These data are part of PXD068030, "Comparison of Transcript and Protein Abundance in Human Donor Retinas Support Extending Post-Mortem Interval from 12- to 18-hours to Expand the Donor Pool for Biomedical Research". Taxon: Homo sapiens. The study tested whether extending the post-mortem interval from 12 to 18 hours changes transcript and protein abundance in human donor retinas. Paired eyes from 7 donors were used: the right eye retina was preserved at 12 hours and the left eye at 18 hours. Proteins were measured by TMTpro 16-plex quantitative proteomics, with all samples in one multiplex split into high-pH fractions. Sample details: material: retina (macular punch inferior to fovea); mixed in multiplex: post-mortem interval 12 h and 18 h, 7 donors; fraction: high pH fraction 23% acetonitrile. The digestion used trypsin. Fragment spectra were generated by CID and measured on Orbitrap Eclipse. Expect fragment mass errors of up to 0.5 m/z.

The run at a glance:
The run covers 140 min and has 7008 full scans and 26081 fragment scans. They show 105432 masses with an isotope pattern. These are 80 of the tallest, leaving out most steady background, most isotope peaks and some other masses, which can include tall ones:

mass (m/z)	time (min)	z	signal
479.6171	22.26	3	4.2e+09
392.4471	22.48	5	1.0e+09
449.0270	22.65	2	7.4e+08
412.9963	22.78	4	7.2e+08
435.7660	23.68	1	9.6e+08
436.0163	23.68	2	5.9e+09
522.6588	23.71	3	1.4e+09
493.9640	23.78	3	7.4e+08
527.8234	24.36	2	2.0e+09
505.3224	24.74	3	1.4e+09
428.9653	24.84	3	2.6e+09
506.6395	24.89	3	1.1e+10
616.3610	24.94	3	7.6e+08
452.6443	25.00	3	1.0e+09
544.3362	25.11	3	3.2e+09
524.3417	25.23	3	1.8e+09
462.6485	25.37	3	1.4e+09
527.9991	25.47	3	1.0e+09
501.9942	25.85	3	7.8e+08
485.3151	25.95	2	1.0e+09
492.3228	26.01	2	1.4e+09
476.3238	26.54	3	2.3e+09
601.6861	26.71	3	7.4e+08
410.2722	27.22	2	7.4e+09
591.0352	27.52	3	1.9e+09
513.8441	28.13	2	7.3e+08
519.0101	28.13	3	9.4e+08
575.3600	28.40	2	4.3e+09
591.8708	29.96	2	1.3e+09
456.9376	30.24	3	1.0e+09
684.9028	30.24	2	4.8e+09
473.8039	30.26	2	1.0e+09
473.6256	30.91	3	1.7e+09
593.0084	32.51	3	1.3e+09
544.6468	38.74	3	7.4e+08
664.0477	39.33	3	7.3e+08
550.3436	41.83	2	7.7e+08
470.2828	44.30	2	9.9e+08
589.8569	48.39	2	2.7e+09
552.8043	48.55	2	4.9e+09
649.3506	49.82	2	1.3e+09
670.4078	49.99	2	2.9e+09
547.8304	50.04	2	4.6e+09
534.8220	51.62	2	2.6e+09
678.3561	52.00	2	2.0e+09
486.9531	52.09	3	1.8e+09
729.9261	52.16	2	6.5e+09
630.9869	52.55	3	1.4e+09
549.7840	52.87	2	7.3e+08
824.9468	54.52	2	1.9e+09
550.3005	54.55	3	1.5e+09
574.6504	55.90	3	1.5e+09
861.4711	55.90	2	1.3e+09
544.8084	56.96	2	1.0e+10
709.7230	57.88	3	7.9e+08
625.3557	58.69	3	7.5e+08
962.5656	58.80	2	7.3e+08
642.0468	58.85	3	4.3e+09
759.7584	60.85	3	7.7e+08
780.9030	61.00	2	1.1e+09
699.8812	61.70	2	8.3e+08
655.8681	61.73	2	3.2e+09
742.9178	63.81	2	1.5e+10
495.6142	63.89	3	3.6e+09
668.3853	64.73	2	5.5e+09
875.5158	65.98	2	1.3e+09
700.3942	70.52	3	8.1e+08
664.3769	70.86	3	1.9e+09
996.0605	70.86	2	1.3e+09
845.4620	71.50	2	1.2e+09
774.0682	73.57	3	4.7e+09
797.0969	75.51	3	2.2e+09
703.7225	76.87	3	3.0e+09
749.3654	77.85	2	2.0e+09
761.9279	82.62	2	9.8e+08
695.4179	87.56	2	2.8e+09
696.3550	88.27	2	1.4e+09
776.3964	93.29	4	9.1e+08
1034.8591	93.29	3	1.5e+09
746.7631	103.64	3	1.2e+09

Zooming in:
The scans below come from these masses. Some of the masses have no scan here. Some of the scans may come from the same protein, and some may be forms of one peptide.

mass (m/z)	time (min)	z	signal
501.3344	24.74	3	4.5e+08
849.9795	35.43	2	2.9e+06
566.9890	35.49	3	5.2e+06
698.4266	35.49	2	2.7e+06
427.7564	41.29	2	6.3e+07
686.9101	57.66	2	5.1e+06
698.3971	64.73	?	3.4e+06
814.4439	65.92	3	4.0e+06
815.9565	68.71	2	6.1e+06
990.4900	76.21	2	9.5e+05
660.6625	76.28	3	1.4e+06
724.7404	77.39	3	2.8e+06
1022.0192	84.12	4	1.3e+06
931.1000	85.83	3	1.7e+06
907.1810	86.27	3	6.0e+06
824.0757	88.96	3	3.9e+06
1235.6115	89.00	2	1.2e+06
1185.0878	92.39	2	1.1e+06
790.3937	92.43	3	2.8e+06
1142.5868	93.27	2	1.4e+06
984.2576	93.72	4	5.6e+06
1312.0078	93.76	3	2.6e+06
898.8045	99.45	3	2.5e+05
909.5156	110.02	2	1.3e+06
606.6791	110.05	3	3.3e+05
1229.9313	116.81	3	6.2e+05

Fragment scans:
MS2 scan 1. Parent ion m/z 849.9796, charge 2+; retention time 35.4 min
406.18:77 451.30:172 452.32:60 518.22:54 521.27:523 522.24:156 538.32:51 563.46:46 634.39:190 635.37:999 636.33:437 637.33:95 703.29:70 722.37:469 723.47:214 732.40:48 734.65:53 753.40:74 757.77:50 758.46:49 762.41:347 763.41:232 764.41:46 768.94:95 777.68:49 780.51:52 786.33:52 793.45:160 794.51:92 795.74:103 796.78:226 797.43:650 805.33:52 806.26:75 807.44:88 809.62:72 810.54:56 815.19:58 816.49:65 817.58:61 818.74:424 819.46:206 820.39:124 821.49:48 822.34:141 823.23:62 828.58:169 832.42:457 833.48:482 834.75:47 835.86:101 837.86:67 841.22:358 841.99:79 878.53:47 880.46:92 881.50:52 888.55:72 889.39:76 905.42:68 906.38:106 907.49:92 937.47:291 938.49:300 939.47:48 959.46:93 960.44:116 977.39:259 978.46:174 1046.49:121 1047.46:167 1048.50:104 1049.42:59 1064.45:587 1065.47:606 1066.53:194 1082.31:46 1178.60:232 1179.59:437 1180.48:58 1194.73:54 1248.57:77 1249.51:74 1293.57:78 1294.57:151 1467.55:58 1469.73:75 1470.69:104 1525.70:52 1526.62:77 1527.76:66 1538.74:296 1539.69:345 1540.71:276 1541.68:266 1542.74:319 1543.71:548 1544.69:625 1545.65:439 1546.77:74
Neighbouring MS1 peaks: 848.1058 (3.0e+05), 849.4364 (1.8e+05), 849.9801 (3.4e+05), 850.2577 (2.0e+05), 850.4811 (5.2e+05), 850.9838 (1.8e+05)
Annotated peaks: 451.30 = y1 +K[TMTpro]; 538.32 = y2 +S; 635.37 = y3 +P; 722.37 = y4 +S; 793.45 = y5 +A; 880.46 = y6 +S; 937.47 = y7 +G; 1065.47 = y8 +Q; 1178.60 = y9 +L; 1293.57 = y10 +D; 406.18 = b1 +[TMTpro]-T; 521.27 = b2 +D; 634.39 = b3 +L; 762.41 = b4 +Q; 819.46 = b5 +G; 906.38 = b6 +S; 977.39 = b7 +A; 1064.45 = b8 +S; 1248.57 = b10 +PS; 888.55 = b6-H2O; 889.39 = b6-NH3; 959.46 = b7-H2O; 960.44 = b7-NH3; 1046.49 = b8-H2O; 1047.46 = b8-NH3; 878.53 = a6; 841.22 = p-H2O^2+; 452.32 = y1 M+1; 522.24 = b2 M+1; 636.33 = y3 M+1; 723.47 = y4 M+1; 794.51 = y5 M+1; 820.39 = b5 M+1; 881.50 = y6 M+1; 978.46 = b7 M+1; 1066.53 = y8 M+1; 1249.51 = b10 M+1
Best hit: [TMTpro]-TDLQGSASPSK[TMTpro]
Assignment confidence: firm, 99%
Other contenders: none found

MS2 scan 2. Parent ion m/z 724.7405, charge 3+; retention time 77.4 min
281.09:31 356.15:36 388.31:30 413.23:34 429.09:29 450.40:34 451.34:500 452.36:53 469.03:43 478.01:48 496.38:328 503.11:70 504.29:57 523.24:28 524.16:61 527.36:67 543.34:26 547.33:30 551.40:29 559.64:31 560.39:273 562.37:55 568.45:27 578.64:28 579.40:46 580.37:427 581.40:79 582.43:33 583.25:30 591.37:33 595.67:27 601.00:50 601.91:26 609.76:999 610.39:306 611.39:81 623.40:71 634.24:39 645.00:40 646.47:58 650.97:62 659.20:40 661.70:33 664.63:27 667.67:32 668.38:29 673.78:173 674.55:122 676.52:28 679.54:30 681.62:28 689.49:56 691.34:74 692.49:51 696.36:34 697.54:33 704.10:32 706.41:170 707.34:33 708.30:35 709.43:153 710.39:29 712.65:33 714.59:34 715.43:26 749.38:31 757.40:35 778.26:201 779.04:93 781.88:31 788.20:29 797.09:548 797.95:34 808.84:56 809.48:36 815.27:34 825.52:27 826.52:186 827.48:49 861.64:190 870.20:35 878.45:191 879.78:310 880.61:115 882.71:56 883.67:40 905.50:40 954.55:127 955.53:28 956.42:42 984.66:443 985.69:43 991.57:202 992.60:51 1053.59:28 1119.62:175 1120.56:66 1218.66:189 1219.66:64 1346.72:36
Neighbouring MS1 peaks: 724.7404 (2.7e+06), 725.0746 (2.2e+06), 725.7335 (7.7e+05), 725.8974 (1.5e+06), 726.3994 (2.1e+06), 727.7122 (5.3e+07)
Annotated peaks: 451.34 = y1 +K[TMTpro]; 580.37 = y2 +E; 826.52 = y4 +VF; 954.55 = y5 +Q; 1053.59 = y6 +V; 527.36 = y6^2+; 591.37 = y7^2+ +Q; 547.33 = b2 +[TMTpro]-EL; 749.38 = b4 +SD; 878.45 = b5 +E; 991.57 = b6 +I; 496.38 = b6^2+; 1119.62 = b7 +Q; 560.39 = b7^2+; 1218.66 = b8 +V; 609.76 = b8^2+; 1346.72 = b9 +Q; 673.78 = b9^2+; 797.09 = b11^2+ +VF; 861.64 = b12^2+ +E; 562.37 = y2-H2O; 709.43 = y3-H2O; 809.48 = y4-NH3; 452.36 = y1 M+1; 581.40 = y2 M+1; 827.48 = y4 M+1; 955.53 = y5 M+1; 992.60 = b6 M+1; 1120.56 = b7 M+1; 1219.66 = b8 M+1
Best hit: [TMTpro]-ELSDEIQVQVFEK[TMTpro]
Assignment confidence: firm, 99%
Other contenders: none found

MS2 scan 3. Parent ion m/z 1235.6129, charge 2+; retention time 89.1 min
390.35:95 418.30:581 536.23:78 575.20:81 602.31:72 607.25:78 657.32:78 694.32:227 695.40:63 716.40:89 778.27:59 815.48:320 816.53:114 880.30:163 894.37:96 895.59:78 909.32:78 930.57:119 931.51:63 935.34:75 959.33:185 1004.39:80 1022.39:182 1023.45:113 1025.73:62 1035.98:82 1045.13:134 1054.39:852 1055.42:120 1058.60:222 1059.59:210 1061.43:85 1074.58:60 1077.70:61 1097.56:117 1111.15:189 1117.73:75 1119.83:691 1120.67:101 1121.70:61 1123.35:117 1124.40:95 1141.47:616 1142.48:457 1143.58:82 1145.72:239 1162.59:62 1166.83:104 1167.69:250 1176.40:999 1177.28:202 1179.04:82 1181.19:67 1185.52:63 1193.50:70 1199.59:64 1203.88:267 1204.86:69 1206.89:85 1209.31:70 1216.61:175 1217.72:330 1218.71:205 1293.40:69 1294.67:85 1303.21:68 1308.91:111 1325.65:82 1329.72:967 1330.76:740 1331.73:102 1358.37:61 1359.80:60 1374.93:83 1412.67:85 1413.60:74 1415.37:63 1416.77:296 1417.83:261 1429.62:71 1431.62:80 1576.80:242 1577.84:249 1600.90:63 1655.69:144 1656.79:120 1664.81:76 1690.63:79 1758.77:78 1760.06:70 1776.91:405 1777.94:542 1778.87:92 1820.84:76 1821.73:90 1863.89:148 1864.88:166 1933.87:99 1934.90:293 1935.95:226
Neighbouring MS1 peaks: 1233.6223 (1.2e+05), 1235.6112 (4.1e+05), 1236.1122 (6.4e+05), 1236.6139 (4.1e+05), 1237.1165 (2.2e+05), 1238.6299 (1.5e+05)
Annotated peaks: 536.23 = y5; 607.25 = y6 +A; 694.32 = y7 +S; 894.37 = y9 +SL; 1054.39 = y10 +C[Carbamidomethyl]; 1141.47 = y11 +S; 1325.65 = y13 +AL; 1412.67 = y14 +S; 1655.69 = y16 +DQ; 418.30 = b1 +[TMTpro]-L; 602.31 = b3 +PS; 716.40 = b4 +N; 815.48 = b5 +V; 930.57 = b6 +D; 1058.60 = b7 +Q; 1145.72 = b8 +S; 1216.61 = b9 +A; 1329.72 = b10 +L; 1416.77 = b11 +S; 1576.80 = b12 +C[Carbamidomethyl]; 1776.91 = b14 +SL; 1863.89 = b15 +S; 1934.90 = b16 +A; 1199.59 = b9-NH3; 1758.77 = b14-H2O; 390.35 = a1; 1117.73 = a8; 695.40 = y7 M+1; 816.53 = b5 M+1; 931.51 = b6 M+1; 1055.42 = y10 M+1; 1142.48 = y11 M+1; 1330.76 = b10 M+1; 1413.60 = y14 M+1; 1417.83 = b11 M+1; 1577.84 = b12 M+1; 1656.79 = y16 M+1; 1777.94 = b14 M+1; 1864.88 = b15 M+1; 1935.95 = b16 M+1
Best hit: [TMTpro]-LPSNVDQSALSC[Carbamidomethyl]SLSADGMLT
Assignment confidence: firm, 99%
Other contenders: none found

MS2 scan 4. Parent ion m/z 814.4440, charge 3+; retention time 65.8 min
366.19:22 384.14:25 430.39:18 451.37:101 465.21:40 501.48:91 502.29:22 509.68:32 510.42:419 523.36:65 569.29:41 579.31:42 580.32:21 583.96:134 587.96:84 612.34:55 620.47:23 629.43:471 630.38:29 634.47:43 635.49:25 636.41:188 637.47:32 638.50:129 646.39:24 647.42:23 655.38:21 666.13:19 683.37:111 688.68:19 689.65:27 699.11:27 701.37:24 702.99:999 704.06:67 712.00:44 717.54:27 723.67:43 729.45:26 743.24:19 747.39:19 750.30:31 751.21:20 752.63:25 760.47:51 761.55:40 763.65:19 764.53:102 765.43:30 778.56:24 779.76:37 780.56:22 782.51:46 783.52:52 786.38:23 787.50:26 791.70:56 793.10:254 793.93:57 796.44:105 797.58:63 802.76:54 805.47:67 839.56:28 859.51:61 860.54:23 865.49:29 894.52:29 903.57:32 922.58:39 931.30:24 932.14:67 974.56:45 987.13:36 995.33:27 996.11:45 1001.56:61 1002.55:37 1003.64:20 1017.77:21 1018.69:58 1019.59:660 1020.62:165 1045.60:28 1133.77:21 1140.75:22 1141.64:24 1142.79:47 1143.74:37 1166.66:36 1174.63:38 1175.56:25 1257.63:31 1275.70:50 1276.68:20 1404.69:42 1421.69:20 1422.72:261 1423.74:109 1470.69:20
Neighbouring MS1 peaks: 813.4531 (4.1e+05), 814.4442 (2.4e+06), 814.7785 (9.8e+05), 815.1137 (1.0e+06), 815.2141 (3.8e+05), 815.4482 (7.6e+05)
Annotated peaks: 451.37 = y1 +K[TMTpro]; 636.41 = y3 +GQ; 764.53 = y4 +Q; 865.49 = y5 +T; 922.58 = y6 +G; 1019.59 = y7 +P; 510.42 = y7^2+; 1166.66 = y8 +F; 583.96 = y8^2+; 634.47 = y9^2+ +T; 646.39 = b3 +[TMTpro]-ELV; 760.47 = b4 +N; 859.51 = b5 +V; 974.56 = b6 +D; 1045.60 = b7 +A; 1174.63 = b8 +E; 587.96 = b8^2+; 1275.70 = b9 +T; 638.50 = b9^2+; 1422.72 = b10 +F; 1001.56 = y7-H2O; 1257.63 = b9-H2O; 629.43 = b9-H2O^2+; 1404.69 = b10-H2O; 702.99 = b10-H2O^2+; 637.47 = y3 M+1; 765.43 = y4 M+1; 860.54 = b5 M+1; 1020.62 = y7 M+1; 1175.56 = b8 M+1; 1276.68 = b9 M+1; 1423.74 = b10 M+1
Best hit: [TMTpro]-ELVNVDAETFPGTQGQK[TMTpro]
Assignment confidence: firm, 99%
Other contenders: none found

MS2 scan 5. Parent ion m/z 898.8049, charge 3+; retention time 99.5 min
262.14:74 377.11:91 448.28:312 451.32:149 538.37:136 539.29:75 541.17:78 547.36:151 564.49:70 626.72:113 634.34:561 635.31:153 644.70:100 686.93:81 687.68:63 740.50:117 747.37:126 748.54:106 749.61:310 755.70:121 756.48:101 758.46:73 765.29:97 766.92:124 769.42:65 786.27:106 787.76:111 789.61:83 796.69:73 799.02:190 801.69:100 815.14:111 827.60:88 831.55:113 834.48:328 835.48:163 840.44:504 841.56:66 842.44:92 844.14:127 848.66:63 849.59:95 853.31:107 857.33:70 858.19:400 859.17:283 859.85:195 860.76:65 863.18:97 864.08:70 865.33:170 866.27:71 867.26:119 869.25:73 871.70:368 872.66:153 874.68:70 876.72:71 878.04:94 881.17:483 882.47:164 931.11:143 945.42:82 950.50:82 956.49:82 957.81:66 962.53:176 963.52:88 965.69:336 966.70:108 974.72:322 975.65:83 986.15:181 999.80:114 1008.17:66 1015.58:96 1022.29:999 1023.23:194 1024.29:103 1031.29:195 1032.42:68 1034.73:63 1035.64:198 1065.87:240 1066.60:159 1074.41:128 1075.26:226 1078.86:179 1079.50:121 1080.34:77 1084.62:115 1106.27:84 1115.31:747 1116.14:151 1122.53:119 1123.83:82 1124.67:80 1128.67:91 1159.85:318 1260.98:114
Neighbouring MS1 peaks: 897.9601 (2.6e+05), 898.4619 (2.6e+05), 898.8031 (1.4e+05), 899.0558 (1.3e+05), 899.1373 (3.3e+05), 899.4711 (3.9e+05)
Annotated peaks: 262.14 = y2 +SR; 377.11 = y3 +D; 448.28 = y4 +A; 547.36 = y5 +V; 634.34 = y6 +S; 747.37 = y7 +L; 834.48 = y8 +S; 962.53 = y9 +Q; 538.37 = y10^2+ +L; 848.66 = y15^2+; 871.70 = b5; 1128.67 = b7 +QE; 766.92 = b10^2+ +EDC[Carbamidomethyl]; 867.26 = b12^2+ +SL; 931.11 = b13^2+ +Q; 974.72 = b14^2+ +S; 1031.29 = b15^2+ +L; 1159.85 = b18^2+ +SVA; 1260.98 = b20^2+ +DS; 740.50 = b4-H2O; 858.19 = b12-H2O^2+; 965.69 = b14-H2O^2+; 1022.29 = b15-H2O^2+; 1115.31 = b17-H2O^2+; 635.31 = y6 M+1; 835.48 = y8 M+1; 872.66 = b5 M+1; 963.52 = y9 M+1
Best hit: [TMTpro]-LVQLIQEEDC[Carbamidomethyl]SLQSLSVADSR
Assignment confidence: firm, 99%
Other contenders: none found

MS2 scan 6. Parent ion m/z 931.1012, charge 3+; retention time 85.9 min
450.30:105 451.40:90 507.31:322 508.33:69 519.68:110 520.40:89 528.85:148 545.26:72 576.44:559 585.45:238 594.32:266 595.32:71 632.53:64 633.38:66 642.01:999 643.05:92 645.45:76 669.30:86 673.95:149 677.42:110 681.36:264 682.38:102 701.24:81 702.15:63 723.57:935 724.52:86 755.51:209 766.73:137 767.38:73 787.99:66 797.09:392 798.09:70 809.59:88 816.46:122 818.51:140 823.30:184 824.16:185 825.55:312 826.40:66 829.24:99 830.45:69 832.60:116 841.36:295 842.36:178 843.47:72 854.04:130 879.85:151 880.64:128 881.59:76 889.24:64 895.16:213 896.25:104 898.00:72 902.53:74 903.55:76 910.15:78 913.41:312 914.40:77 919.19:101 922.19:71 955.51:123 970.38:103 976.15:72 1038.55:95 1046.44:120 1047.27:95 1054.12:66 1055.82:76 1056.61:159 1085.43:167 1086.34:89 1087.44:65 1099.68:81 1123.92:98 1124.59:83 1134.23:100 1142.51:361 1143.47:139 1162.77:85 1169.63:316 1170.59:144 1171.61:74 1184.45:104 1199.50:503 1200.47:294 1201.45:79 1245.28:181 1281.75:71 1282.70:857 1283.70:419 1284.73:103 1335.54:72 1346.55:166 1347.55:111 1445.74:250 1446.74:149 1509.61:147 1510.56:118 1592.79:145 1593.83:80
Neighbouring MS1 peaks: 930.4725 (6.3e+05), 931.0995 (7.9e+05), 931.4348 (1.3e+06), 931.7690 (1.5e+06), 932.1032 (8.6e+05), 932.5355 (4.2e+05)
Annotated peaks: 450.30 = y3 +FQR; 507.31 = y4 +G; 594.32 = y5 +S; 681.36 = y6 +S; 841.36 = y7 +C[Carbamidomethyl]; 970.38 = y8 +E; 1085.43 = y9 +D; 1142.51 = y10 +G; 1199.50 = y11 +G; 1346.55 = y12 +F; 673.95 = y12^2+; 1509.61 = y13 +Y; 755.51 = y13^2+; 919.19 = y16^2+ +TLI; 955.51 = b6; 1056.61 = b7 +T; 1169.63 = b8 +L; 1282.70 = b9 +I; 642.01 = b9^2+; 1445.74 = b10 +Y; 723.57 = b10^2+; 1592.79 = b11 +F; 797.09 = b11^2+; 825.55 = b12^2+ +G; 854.04 = b13^2+ +G; 1099.68 = b17^2+; 1245.28 = b20^2+ +SGF; 1038.55 = b7-H2O; 787.99 = b11-H2O^2+; 816.46 = b12-H2O^2+; 902.53 = b14-H2O^2+; 1134.23 = b18-H2O^2+; 1162.77 = y21^2+ or b19-H2O^2+; 508.33 = y4 M+1; 595.32 = y5 M+1; 682.38 = y6 M+1; 1086.34 = y9 M+1; 1143.47 = y10 M+1; 1170.59 = b8 M+1; 1200.47 = y11 M+1; 1283.70 = b9 M+1; 1347.55 = y12 M+1; 1446.74 = b10 M+1; 1510.56 = y13 M+1; 1593.83 = b11 M+1
Best hit: [TMTpro]-YSDGDLTLIYFGGDEC[Carbamidomethyl]SSGFQR
Assignment confidence: firm, 99%
Other contenders: none found

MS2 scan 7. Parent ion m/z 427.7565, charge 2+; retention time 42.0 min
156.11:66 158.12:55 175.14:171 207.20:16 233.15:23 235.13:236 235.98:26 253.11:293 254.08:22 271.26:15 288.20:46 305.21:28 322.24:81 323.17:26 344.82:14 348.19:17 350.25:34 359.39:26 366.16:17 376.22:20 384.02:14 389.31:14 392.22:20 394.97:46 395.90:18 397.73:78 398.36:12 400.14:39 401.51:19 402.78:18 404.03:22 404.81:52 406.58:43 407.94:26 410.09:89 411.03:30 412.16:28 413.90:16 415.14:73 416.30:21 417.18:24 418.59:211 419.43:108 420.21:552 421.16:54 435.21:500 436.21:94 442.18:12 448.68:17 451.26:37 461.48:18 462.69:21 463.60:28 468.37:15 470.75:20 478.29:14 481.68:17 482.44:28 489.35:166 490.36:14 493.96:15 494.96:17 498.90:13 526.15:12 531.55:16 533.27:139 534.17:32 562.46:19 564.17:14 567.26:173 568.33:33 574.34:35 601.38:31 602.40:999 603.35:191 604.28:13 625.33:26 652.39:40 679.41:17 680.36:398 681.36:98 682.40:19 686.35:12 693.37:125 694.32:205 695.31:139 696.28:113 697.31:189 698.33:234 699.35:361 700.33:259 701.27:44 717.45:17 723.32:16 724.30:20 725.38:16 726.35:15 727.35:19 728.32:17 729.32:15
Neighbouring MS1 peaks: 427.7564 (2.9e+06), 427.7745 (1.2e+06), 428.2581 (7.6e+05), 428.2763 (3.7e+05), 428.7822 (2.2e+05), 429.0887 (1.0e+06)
Annotated peaks: no assignments
Best hit: not identified

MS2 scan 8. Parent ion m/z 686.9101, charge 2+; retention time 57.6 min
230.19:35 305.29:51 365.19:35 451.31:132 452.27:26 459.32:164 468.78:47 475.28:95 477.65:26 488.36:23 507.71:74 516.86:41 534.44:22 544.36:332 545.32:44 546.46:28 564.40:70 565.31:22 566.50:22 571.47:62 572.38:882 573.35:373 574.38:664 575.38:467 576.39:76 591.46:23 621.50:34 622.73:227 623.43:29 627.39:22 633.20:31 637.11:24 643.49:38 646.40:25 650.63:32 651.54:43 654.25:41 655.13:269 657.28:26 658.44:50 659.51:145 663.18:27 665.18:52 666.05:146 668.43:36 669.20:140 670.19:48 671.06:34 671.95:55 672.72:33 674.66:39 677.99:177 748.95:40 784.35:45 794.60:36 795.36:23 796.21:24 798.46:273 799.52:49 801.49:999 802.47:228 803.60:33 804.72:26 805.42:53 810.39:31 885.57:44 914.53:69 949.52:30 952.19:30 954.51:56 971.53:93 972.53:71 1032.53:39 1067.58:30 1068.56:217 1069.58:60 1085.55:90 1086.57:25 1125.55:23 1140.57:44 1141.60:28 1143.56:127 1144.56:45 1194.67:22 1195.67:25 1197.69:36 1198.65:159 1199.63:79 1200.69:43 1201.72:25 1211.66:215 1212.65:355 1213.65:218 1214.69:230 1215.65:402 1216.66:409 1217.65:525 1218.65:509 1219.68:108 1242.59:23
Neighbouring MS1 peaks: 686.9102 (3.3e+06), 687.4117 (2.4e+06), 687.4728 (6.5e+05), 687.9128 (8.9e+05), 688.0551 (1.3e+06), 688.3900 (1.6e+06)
Annotated peaks: 488.36 = y4; 575.38 = y5 +S; 801.49 = y7 +PE; 914.53 = y8 +I; 971.53 = y9 +G; 459.32 = b2 +[TMTpro]-PG; 572.38 = b3 +I; 798.46 = b5 +PE; 885.57 = b6 +S; 1085.55 = b8 +SL; 1198.65 = b9 +L; 1067.58 = b8-H2O; 544.36 = a3; 677.99 = p-H2O^2+; 573.35 = b3 M+1; 576.39 = y5 M+1; 799.52 = b5 M+1; 802.47 = y7 M+1; 1086.57 = b8 M+1; 1199.63 = b9 M+1
Best hit: [TMTpro]-PGIPESSLLR
Assignment confidence: firm, 99%
Other contenders: none found

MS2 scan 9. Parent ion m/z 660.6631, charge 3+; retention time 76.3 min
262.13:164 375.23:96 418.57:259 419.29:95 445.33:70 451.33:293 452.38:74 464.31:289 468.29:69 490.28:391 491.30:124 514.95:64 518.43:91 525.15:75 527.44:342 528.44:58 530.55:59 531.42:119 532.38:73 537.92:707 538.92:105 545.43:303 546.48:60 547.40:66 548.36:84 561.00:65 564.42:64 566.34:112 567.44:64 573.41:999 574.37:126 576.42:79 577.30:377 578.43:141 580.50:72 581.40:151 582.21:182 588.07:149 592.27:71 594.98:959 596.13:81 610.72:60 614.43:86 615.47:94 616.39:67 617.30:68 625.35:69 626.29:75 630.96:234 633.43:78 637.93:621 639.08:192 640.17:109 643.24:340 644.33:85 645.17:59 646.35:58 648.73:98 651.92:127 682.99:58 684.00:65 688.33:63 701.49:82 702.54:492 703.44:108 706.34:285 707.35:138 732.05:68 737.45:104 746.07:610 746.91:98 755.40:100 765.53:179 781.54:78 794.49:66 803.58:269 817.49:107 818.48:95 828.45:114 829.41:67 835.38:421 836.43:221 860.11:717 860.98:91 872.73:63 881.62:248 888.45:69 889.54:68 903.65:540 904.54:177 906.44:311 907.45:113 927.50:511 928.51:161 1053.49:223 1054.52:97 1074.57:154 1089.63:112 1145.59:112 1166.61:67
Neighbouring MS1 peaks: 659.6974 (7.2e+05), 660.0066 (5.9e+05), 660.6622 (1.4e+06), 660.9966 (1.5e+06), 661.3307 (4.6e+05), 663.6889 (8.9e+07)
Annotated peaks: 262.13 = y2 +SR; 375.23 = y3 +L; 490.28 = y4 +D; 577.30 = y5 +S; 706.34 = y6 +E; 835.38 = y7 +E; 906.44 = y8 +A; 1053.49 = y9 +F; 527.44 = y9^2+; 468.29 = b1 +[TMTpro]-Y; 581.40 = b2 +I; 828.45 = b4 +SC[Carbamidomethyl]; 927.50 = b5 +V; 1074.57 = b6 +F; 537.92 = b6^2+; 1145.59 = b7 +A; 573.41 = b7^2+; 637.93 = b8^2+ +E; 702.54 = b9^2+ +E; 746.07 = b10^2+ +S; 803.58 = b11^2+ +D; 860.11 = b12^2+ +L; 903.65 = b13^2+ +S; 688.33 = y6-H2O; 888.45 = y8-H2O; 794.49 = b11-H2O^2+; 491.30 = y4 M+1; 578.43 = y5 M+1; 707.35 = y6 M+1; 829.41 = b4 M+1; 836.43 = y7 M+1; 907.45 = y8 M+1; 928.51 = b5 M+1; 1054.52 = y9 M+1
Best hit: [TMTpro]-YISC[Carbamidomethyl]VFAEESDLSR
Assignment confidence: firm, 99%
Other contenders: none found

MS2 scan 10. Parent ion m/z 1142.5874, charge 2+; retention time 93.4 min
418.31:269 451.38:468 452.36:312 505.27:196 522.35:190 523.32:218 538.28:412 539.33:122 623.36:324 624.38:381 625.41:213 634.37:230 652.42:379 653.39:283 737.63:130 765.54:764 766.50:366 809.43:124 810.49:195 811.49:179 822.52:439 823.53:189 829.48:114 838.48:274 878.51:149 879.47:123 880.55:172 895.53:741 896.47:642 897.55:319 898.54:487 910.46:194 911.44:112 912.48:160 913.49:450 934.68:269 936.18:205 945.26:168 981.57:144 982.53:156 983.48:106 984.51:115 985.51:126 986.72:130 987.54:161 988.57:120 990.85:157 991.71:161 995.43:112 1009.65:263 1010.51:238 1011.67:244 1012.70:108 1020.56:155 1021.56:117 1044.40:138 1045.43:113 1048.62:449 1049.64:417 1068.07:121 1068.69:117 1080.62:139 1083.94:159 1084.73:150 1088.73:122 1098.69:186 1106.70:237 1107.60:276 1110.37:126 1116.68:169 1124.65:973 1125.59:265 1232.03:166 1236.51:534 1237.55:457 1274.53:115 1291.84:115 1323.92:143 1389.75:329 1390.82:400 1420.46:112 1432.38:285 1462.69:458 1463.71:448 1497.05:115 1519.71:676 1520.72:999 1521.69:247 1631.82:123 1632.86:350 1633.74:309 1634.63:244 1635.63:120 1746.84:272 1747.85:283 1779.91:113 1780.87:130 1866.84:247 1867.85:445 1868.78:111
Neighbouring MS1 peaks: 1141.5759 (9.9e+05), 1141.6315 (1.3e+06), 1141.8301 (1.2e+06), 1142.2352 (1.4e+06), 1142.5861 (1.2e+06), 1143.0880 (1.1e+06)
Annotated peaks: 538.28 = y4; 653.39 = y5 +D; 895.53 = y7 +LE; 1010.51 = y8 +D; 1236.51 = y10 +PE; 1462.69 = y12 +PE; 1519.71 = y13 +G; 1632.86 = y14 +L; 1779.91 = y15 +F; 1866.84 = y16 +S; 418.31 = b1 +[TMTpro]-L; 505.27 = b2 +S; 652.42 = b3 +F; 765.54 = b4 +L; 822.52 = b5 +G; 1048.62 = b7 +PE; 1389.75 = b10 +PED; 1631.82 = b12 +LE; 1746.84 = b13 +D; 634.37 = b3-H2O; 624.38 = a3; 1020.56 = a7; 539.33 = y4 M+1; 766.50 = b4 M+1; 823.53 = b5 M+1; 1237.55 = y10 M+1; 1463.71 = y12 M+1; 1633.74 = y14 M+1; 1747.85 = b13 M+1; 1780.87 = y15 M+1
Best hit: [TMTpro]-LSFLGPEPEDLEDLYSR
Assignment confidence: firm, 99%
Other contenders: none found

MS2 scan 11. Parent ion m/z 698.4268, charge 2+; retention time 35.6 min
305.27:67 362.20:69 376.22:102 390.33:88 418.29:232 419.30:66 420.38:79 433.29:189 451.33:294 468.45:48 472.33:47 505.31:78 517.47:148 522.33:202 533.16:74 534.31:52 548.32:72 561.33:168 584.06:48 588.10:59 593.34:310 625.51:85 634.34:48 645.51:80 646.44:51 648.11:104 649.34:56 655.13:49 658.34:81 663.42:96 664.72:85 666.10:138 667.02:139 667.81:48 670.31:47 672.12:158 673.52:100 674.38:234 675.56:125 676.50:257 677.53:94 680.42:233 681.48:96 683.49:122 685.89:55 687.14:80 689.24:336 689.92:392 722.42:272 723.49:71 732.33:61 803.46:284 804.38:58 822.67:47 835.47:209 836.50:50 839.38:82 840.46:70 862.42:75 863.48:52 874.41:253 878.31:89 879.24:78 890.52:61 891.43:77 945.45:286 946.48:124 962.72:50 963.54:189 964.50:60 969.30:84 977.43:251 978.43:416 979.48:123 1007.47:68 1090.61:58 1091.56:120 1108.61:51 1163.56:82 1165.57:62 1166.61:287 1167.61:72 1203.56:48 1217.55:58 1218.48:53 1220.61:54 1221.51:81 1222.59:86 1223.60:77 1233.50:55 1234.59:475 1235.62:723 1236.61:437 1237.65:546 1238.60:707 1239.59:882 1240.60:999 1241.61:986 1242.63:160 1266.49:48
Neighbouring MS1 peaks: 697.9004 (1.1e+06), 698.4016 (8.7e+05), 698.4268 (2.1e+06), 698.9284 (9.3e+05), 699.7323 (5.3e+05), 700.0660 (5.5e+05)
Annotated peaks: 451.33 = y1 +K[TMTpro]; 522.33 = y2 +A; 593.34 = y3 +A; 722.42 = y4 +E; 835.47 = y5 +L; 418.29 = y5^2+; 963.54 = y6 +Q; 433.29 = b1 +[TMTpro]-Q; 561.33 = b2 +Q; 674.38 = b3 +L; 803.46 = b4 +E; 874.41 = b5 +A; 945.45 = b6 +A; 505.31 = y2-NH3; 689.24 = p-H2O^2+; 675.56 = b3 M+1; 723.49 = y4 M+1; 804.38 = b4 M+1; 836.50 = y5 M+1; 964.50 = y6 M+1
Best hit: [TMTpro]-QQLEAAK[TMTpro]
Assignment confidence: firm, 98%
Other contenders: none found

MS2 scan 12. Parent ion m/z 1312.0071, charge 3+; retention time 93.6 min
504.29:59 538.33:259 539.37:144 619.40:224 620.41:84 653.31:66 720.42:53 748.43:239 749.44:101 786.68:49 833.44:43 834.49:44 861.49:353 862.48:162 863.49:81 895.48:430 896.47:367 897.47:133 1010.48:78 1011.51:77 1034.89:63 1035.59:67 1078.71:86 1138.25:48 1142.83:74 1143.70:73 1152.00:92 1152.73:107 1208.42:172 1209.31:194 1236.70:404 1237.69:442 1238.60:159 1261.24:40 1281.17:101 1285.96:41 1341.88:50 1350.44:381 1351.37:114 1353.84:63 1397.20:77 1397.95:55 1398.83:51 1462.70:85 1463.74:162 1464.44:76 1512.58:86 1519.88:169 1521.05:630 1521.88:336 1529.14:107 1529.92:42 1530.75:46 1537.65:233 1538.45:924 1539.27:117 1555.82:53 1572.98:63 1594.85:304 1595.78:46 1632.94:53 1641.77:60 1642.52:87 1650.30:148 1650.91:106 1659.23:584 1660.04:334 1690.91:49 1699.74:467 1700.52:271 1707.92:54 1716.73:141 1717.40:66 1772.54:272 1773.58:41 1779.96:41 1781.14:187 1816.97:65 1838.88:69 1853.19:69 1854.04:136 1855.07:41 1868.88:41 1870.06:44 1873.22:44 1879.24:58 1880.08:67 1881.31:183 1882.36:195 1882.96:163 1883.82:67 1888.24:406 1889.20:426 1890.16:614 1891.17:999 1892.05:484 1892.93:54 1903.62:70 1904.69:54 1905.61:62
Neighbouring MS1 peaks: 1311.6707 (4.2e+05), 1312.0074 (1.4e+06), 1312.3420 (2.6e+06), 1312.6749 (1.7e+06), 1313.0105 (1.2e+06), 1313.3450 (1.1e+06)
Against scan 10, this peptide measures about 1649.84 Da heavier. Recurring here: scan 10's y4, y5, y7, y8 and y12.
Annotated peaks: 538.33 = y4; 653.31 = y5 +D; 895.48 = y7 +LE; 1010.48 = y8 +D; 1462.70 = y12; 1537.65 = y28^2+; 504.29 = b2 +[TMTpro]-AQ; 619.40 = b3 +D; 748.43 = b4 +E; 861.49 = b5 +I; 1152.00 = b19^2+; 1208.42 = b20^2+ +L; 1650.91 = b13-H2O; 720.42 = a4; 1236.70 = y10 or b21^2+; 620.41 = b3 M+1; 749.44 = b4 M+1; 862.48 = b5 M+1
Best hit: [TMTpro]-AQDEIPALSVSRPQTGLSFLGPEPEDLEDLYSR
Assignment confidence: firm, 99%
Other contenders: none found

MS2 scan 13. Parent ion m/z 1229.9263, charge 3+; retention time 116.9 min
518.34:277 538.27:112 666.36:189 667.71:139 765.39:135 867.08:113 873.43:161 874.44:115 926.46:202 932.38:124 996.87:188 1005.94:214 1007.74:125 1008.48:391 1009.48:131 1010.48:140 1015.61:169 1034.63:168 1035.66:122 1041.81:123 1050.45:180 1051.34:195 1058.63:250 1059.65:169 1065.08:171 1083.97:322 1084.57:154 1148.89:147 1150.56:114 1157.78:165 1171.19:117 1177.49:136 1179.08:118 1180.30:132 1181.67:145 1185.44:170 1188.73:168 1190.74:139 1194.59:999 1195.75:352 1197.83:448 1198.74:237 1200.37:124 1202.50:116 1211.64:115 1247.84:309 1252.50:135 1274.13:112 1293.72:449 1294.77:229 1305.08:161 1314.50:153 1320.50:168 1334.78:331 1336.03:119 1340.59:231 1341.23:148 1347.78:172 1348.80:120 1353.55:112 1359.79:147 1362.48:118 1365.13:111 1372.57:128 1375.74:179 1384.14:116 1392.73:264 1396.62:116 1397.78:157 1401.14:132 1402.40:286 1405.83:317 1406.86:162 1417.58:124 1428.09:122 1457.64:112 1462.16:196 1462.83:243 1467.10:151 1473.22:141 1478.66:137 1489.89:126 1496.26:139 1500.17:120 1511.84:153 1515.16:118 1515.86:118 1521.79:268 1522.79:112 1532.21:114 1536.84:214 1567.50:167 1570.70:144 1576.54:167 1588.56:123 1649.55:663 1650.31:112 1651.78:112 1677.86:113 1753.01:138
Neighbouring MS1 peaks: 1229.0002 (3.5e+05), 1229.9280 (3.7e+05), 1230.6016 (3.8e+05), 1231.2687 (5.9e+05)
Annotated peaks: 538.27 = y4; 666.36 = y5 +Q; 765.39 = y6 +V; 1008.48 = y8 +NE; 1194.59 = y9 +W; 1293.72 = y10 +V; 1392.73 = y11 +V; 1521.79 = y12 +E; 1677.86 = y14 +GV; 518.34 = b2 +[TMTpro]-NV; 1058.63 = b8; 1334.78 = b10 +YL; 1405.83 = b11 +A; 1536.84 = b12 +M; 1651.78 = b13 +D; 1753.01 = b14 +T; 1005.94 = b16^2+ +EE; 1034.63 = b17^2+ +G; 1083.97 = b18^2+ +V; 1197.83 = b20^2+ +EV; 1247.84 = b21^2+ +V; 1397.78 = b23^2+ +WN; 1462.16 = b24^2+ +E; 1511.84 = b25^2+ +V; 1649.55 = b27^2+ +QF; 1375.74 = y11-NH3; 1177.49 = y20^2+ or y9-NH3; 1009.48 = y8 M+1; 1059.65 = b8 M+1; 1195.75 = y9 M+1; 1294.77 = y10 M+1; 1406.86 = b11 M+1; 1522.79 = y12 M+1
Best hit: [TMTpro]-NVPGIDSAYLAMDTEEGVEVVWNEVQFSER
Assignment confidence: good, 90%
Other contenders: none found

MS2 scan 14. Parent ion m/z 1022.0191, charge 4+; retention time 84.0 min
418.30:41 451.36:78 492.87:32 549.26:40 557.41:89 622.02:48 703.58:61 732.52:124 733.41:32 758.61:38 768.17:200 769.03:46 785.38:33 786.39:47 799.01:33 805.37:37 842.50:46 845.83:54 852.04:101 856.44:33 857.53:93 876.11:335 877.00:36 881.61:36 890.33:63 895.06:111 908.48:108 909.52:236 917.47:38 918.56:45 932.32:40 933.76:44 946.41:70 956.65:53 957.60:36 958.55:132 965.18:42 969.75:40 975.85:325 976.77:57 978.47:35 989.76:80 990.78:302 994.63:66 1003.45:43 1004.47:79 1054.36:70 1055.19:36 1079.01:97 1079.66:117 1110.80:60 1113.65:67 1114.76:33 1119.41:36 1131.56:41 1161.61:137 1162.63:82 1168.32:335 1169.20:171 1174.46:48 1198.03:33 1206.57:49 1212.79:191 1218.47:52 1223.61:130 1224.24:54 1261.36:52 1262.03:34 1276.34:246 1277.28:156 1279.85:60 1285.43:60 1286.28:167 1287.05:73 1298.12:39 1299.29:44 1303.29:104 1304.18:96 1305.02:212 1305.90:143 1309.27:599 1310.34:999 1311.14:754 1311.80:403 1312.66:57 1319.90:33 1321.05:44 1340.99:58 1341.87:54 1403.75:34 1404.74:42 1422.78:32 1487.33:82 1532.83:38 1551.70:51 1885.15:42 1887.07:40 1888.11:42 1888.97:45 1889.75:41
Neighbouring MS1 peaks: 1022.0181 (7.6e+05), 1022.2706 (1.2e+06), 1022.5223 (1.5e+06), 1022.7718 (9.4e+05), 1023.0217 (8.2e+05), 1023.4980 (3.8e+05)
Annotated peaks: 451.36 = y1 +K[TMTpro]; 1113.65 = y4 +ETK[TMTpro]; 557.41 = y4^2+; 768.17 = y7^2+ +EYE; 876.11 = y9^2+ +TD; 852.04 = y15^3+; 895.06 = y16^3+ +E; 975.85 = y18^3+ +LE; 1223.61 = y24^3+; 418.30 = b1 +[TMTpro]-L; 549.26 = b2 +M; 805.37 = b4 +QQ; 918.56 = b5 +L; 1161.61 = b7 +QD; 1403.75 = b9 +LE; 1532.83 = b10 +E; 989.76 = b13^2+ +C[Carbamidomethyl]RE; 1168.32 = b16^2+ +ELD; 1276.34 = b18^2+ +TD; 1114.76 = y4 M+1; 1162.63 = b7 M+1
Best hit: [TMTpro]-LMQQLQDLEEC[Carbamidomethyl]REELDTDEYEETK[TMTpro]K[TMTpro]
Assignment confidence: firm, 99%
Other contenders: none found

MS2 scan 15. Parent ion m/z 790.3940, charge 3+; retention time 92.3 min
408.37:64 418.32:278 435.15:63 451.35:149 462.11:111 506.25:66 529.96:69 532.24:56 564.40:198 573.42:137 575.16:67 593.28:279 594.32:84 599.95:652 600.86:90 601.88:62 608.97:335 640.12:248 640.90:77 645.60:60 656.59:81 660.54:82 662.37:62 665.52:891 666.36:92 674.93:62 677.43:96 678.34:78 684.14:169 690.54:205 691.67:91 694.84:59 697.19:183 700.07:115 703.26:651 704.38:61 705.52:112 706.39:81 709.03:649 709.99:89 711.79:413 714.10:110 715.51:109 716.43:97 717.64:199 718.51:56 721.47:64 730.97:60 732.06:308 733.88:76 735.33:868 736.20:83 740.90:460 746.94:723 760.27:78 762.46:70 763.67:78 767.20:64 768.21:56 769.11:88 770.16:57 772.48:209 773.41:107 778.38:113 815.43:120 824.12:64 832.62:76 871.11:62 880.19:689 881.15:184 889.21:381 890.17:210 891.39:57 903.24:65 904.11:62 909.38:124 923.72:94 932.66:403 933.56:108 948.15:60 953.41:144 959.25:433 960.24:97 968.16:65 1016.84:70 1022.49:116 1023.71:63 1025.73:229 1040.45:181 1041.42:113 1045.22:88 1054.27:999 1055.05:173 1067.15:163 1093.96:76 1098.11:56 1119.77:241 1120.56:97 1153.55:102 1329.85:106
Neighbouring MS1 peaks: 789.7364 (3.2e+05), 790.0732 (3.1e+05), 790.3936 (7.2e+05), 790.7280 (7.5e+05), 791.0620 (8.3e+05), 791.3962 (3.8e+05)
Compared with scan 3, the neutral mass is about 101.05 Da lighter. Shared peaks include that scan's b1, b5 and b10. Shifted by that mass: that scan's y5 to 435.15 (y4 here), y6 to 506.25 (y5 here), y7 to 593.28 (y6 here), y10 to 953.41 (y9 here), y11 to 1040.45 (y10 here).
Annotated peaks: 435.15 = y4; 506.25 = y5 +A; 593.28 = y6 +S; 953.41 = y9 +C[Carbamidomethyl]SL; 1040.45 = y10 +S; 1153.55 = y11 +L; 418.32 = b1 +[TMTpro]-L; 815.43 = b5; 608.97 = b9^2+; 1329.85 = b10 +L; 665.52 = b10^2+; 709.03 = b11^2+ +S; 832.62 = b13^2+ +C[Carbamidomethyl]S; 889.21 = b14^2+ +L; 932.66 = b15^2+ +S; 1025.73 = b17^2+ +AD; 1054.27 = b18^2+ +G; 1119.77 = b19^2+ +M; 575.16 = y6-H2O; 700.07 = b11-H2O^2+; 880.19 = b14-H2O^2+; 923.72 = b15-H2O^2+; 959.25 = b16-H2O^2+; 1045.22 = b18-H2O^2+; 594.32 = y6 M+1; 1041.42 = y10 M+1
Best hit: [TMTpro]-LPSNVDQSALSC[Carbamidomethyl]SLSADGML
Assignment confidence: good, 90%
Other contenders: none found

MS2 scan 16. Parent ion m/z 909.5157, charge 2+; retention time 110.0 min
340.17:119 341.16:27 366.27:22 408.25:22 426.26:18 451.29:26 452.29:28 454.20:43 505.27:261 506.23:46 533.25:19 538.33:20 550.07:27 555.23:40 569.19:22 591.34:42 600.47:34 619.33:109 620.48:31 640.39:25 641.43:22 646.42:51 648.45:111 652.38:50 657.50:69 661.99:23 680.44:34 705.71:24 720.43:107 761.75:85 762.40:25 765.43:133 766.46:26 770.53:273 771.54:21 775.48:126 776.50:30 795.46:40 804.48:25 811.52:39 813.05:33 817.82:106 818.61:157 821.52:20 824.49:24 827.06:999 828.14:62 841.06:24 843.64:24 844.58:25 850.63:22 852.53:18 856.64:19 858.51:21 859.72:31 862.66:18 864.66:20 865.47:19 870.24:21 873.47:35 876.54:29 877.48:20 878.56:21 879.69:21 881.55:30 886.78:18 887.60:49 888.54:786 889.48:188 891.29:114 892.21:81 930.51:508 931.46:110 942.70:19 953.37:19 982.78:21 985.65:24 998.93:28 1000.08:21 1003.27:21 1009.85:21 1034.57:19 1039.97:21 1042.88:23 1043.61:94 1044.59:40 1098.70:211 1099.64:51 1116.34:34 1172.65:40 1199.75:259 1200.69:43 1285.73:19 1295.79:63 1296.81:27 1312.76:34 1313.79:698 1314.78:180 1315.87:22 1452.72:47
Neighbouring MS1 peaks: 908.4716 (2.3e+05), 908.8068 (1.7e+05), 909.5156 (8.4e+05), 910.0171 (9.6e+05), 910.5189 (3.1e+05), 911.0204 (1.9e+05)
Annotated peaks: 408.25 = y3 +ELF; 505.27 = y4 +P; 619.33 = y5 +N; 720.43 = y6 +T; 930.51 = y8 +PL; 1043.61 = y9 +L; 1172.65 = y10 +E; 646.42 = b3 +[TMTpro]-EVI; 775.48 = b4 +E; 888.54 = b5 +L; 985.65 = b6 +P; 1098.70 = b7 +L; 1199.75 = b8 +T; 1313.79 = b9 +N; 1295.79 = b9-H2O; 506.23 = y4 M+1; 620.48 = y5 M+1; 776.50 = b4 M+1; 889.48 = b5 M+1; 931.46 = y8 M+1; 1044.59 = y9 M+1; 1099.64 = b7 M+1; 1200.69 = b8 M+1; 1314.78 = b9 M+1
Best hit: [TMTpro]-EVIELPLTNPELF
Assignment confidence: firm, 99%
Other contenders: none found

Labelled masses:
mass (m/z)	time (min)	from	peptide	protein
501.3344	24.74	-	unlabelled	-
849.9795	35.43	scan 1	[TMTpro]-TDLQGSASPSK[TMTpro]	PACS1
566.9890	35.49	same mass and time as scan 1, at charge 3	[TMTpro]-TDLQGSASPSK[TMTpro]	PACS1
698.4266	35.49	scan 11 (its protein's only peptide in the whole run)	[TMTpro]-QQLEAAK[TMTpro]	ANKMY2 (rests on one peptide)
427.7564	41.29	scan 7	unlabelled	-
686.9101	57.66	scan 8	[TMTpro]-PGIPESSLLR	GTF3C1
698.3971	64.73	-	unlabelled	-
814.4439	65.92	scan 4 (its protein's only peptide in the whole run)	[TMTpro]-ELVNVDAETFPGTQGQK[TMTpro]	GPRASP2 (rests on one peptide)
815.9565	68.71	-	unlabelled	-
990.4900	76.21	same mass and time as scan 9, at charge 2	[TMTpro]-YISC[Carbamidomethyl]VFAEESDLSR	GTF3C1
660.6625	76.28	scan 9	[TMTpro]-YISC[Carbamidomethyl]VFAEESDLSR	GTF3C1
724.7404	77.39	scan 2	[TMTpro]-ELSDEIQVQVFEK[TMTpro]	NUP210
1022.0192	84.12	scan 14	[TMTpro]-LMQQLQDLEEC[Carbamidomethyl]REELDTDEYEETK[TMTpro]K[TMTpro]	LZIC
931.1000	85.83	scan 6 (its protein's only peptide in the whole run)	[TMTpro]-YSDGDLTLIYFGGDEC[Carbamidomethyl]SSGFQR	IGF2R (rests on one peptide)
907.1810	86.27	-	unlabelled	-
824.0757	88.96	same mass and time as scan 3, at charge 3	[TMTpro]-LPSNVDQSALSC[Carbamidomethyl]SLSADGMLT	CRYAA
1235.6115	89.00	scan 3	[TMTpro]-LPSNVDQSALSC[Carbamidomethyl]SLSADGMLT	CRYAA
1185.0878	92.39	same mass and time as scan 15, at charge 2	[TMTpro]-LPSNVDQSALSC[Carbamidomethyl]SLSADGML	CRYAA
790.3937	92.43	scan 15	[TMTpro]-LPSNVDQSALSC[Carbamidomethyl]SLSADGML	CRYAA
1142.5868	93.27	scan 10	[TMTpro]-LSFLGPEPEDLEDLYSR	PSMC4
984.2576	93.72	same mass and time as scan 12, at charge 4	[TMTpro]-AQDEIPALSVSRPQTGLSFLGPEPEDLEDLYSR	PSMC4
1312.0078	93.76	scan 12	[TMTpro]-AQDEIPALSVSRPQTGLSFLGPEPEDLEDLYSR	PSMC4
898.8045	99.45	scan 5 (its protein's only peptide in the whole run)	[TMTpro]-LVQLIQEEDC[Carbamidomethyl]SLQSLSVADSR	CARMIL3 (rests on one peptide)
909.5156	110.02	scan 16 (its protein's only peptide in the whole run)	[TMTpro]-EVIELPLTNPELF	PSMC6 (rests on one peptide)
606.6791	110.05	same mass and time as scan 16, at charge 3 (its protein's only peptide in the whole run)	[TMTpro]-EVIELPLTNPELF	PSMC6 (rests on one peptide)
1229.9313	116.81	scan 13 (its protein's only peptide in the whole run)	[TMTpro]-NVPGIDSAYLAMDTEEGVEVVWNEVQFSER	NRBP1 (rests on one peptide)

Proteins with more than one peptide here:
- Scans 3 and 15: 2 peptides of Alpha-crystallin A chain (CRYAA, P02489). These scans cover residues 120-140 of its 173 residues.
- Scans 8 and 9: 2 peptides of General transcription factor 3C polypeptide 1 (GTF3C1, Q12789). These scans cover residues 428-441 and 2014-2023 of its 2109 residues.
- Scans 10 and 12: 2 peptides of 26S proteasome regulatory subunit 6B (PSMC4, P43686). These scans cover residues 11-43 of its 418 residues.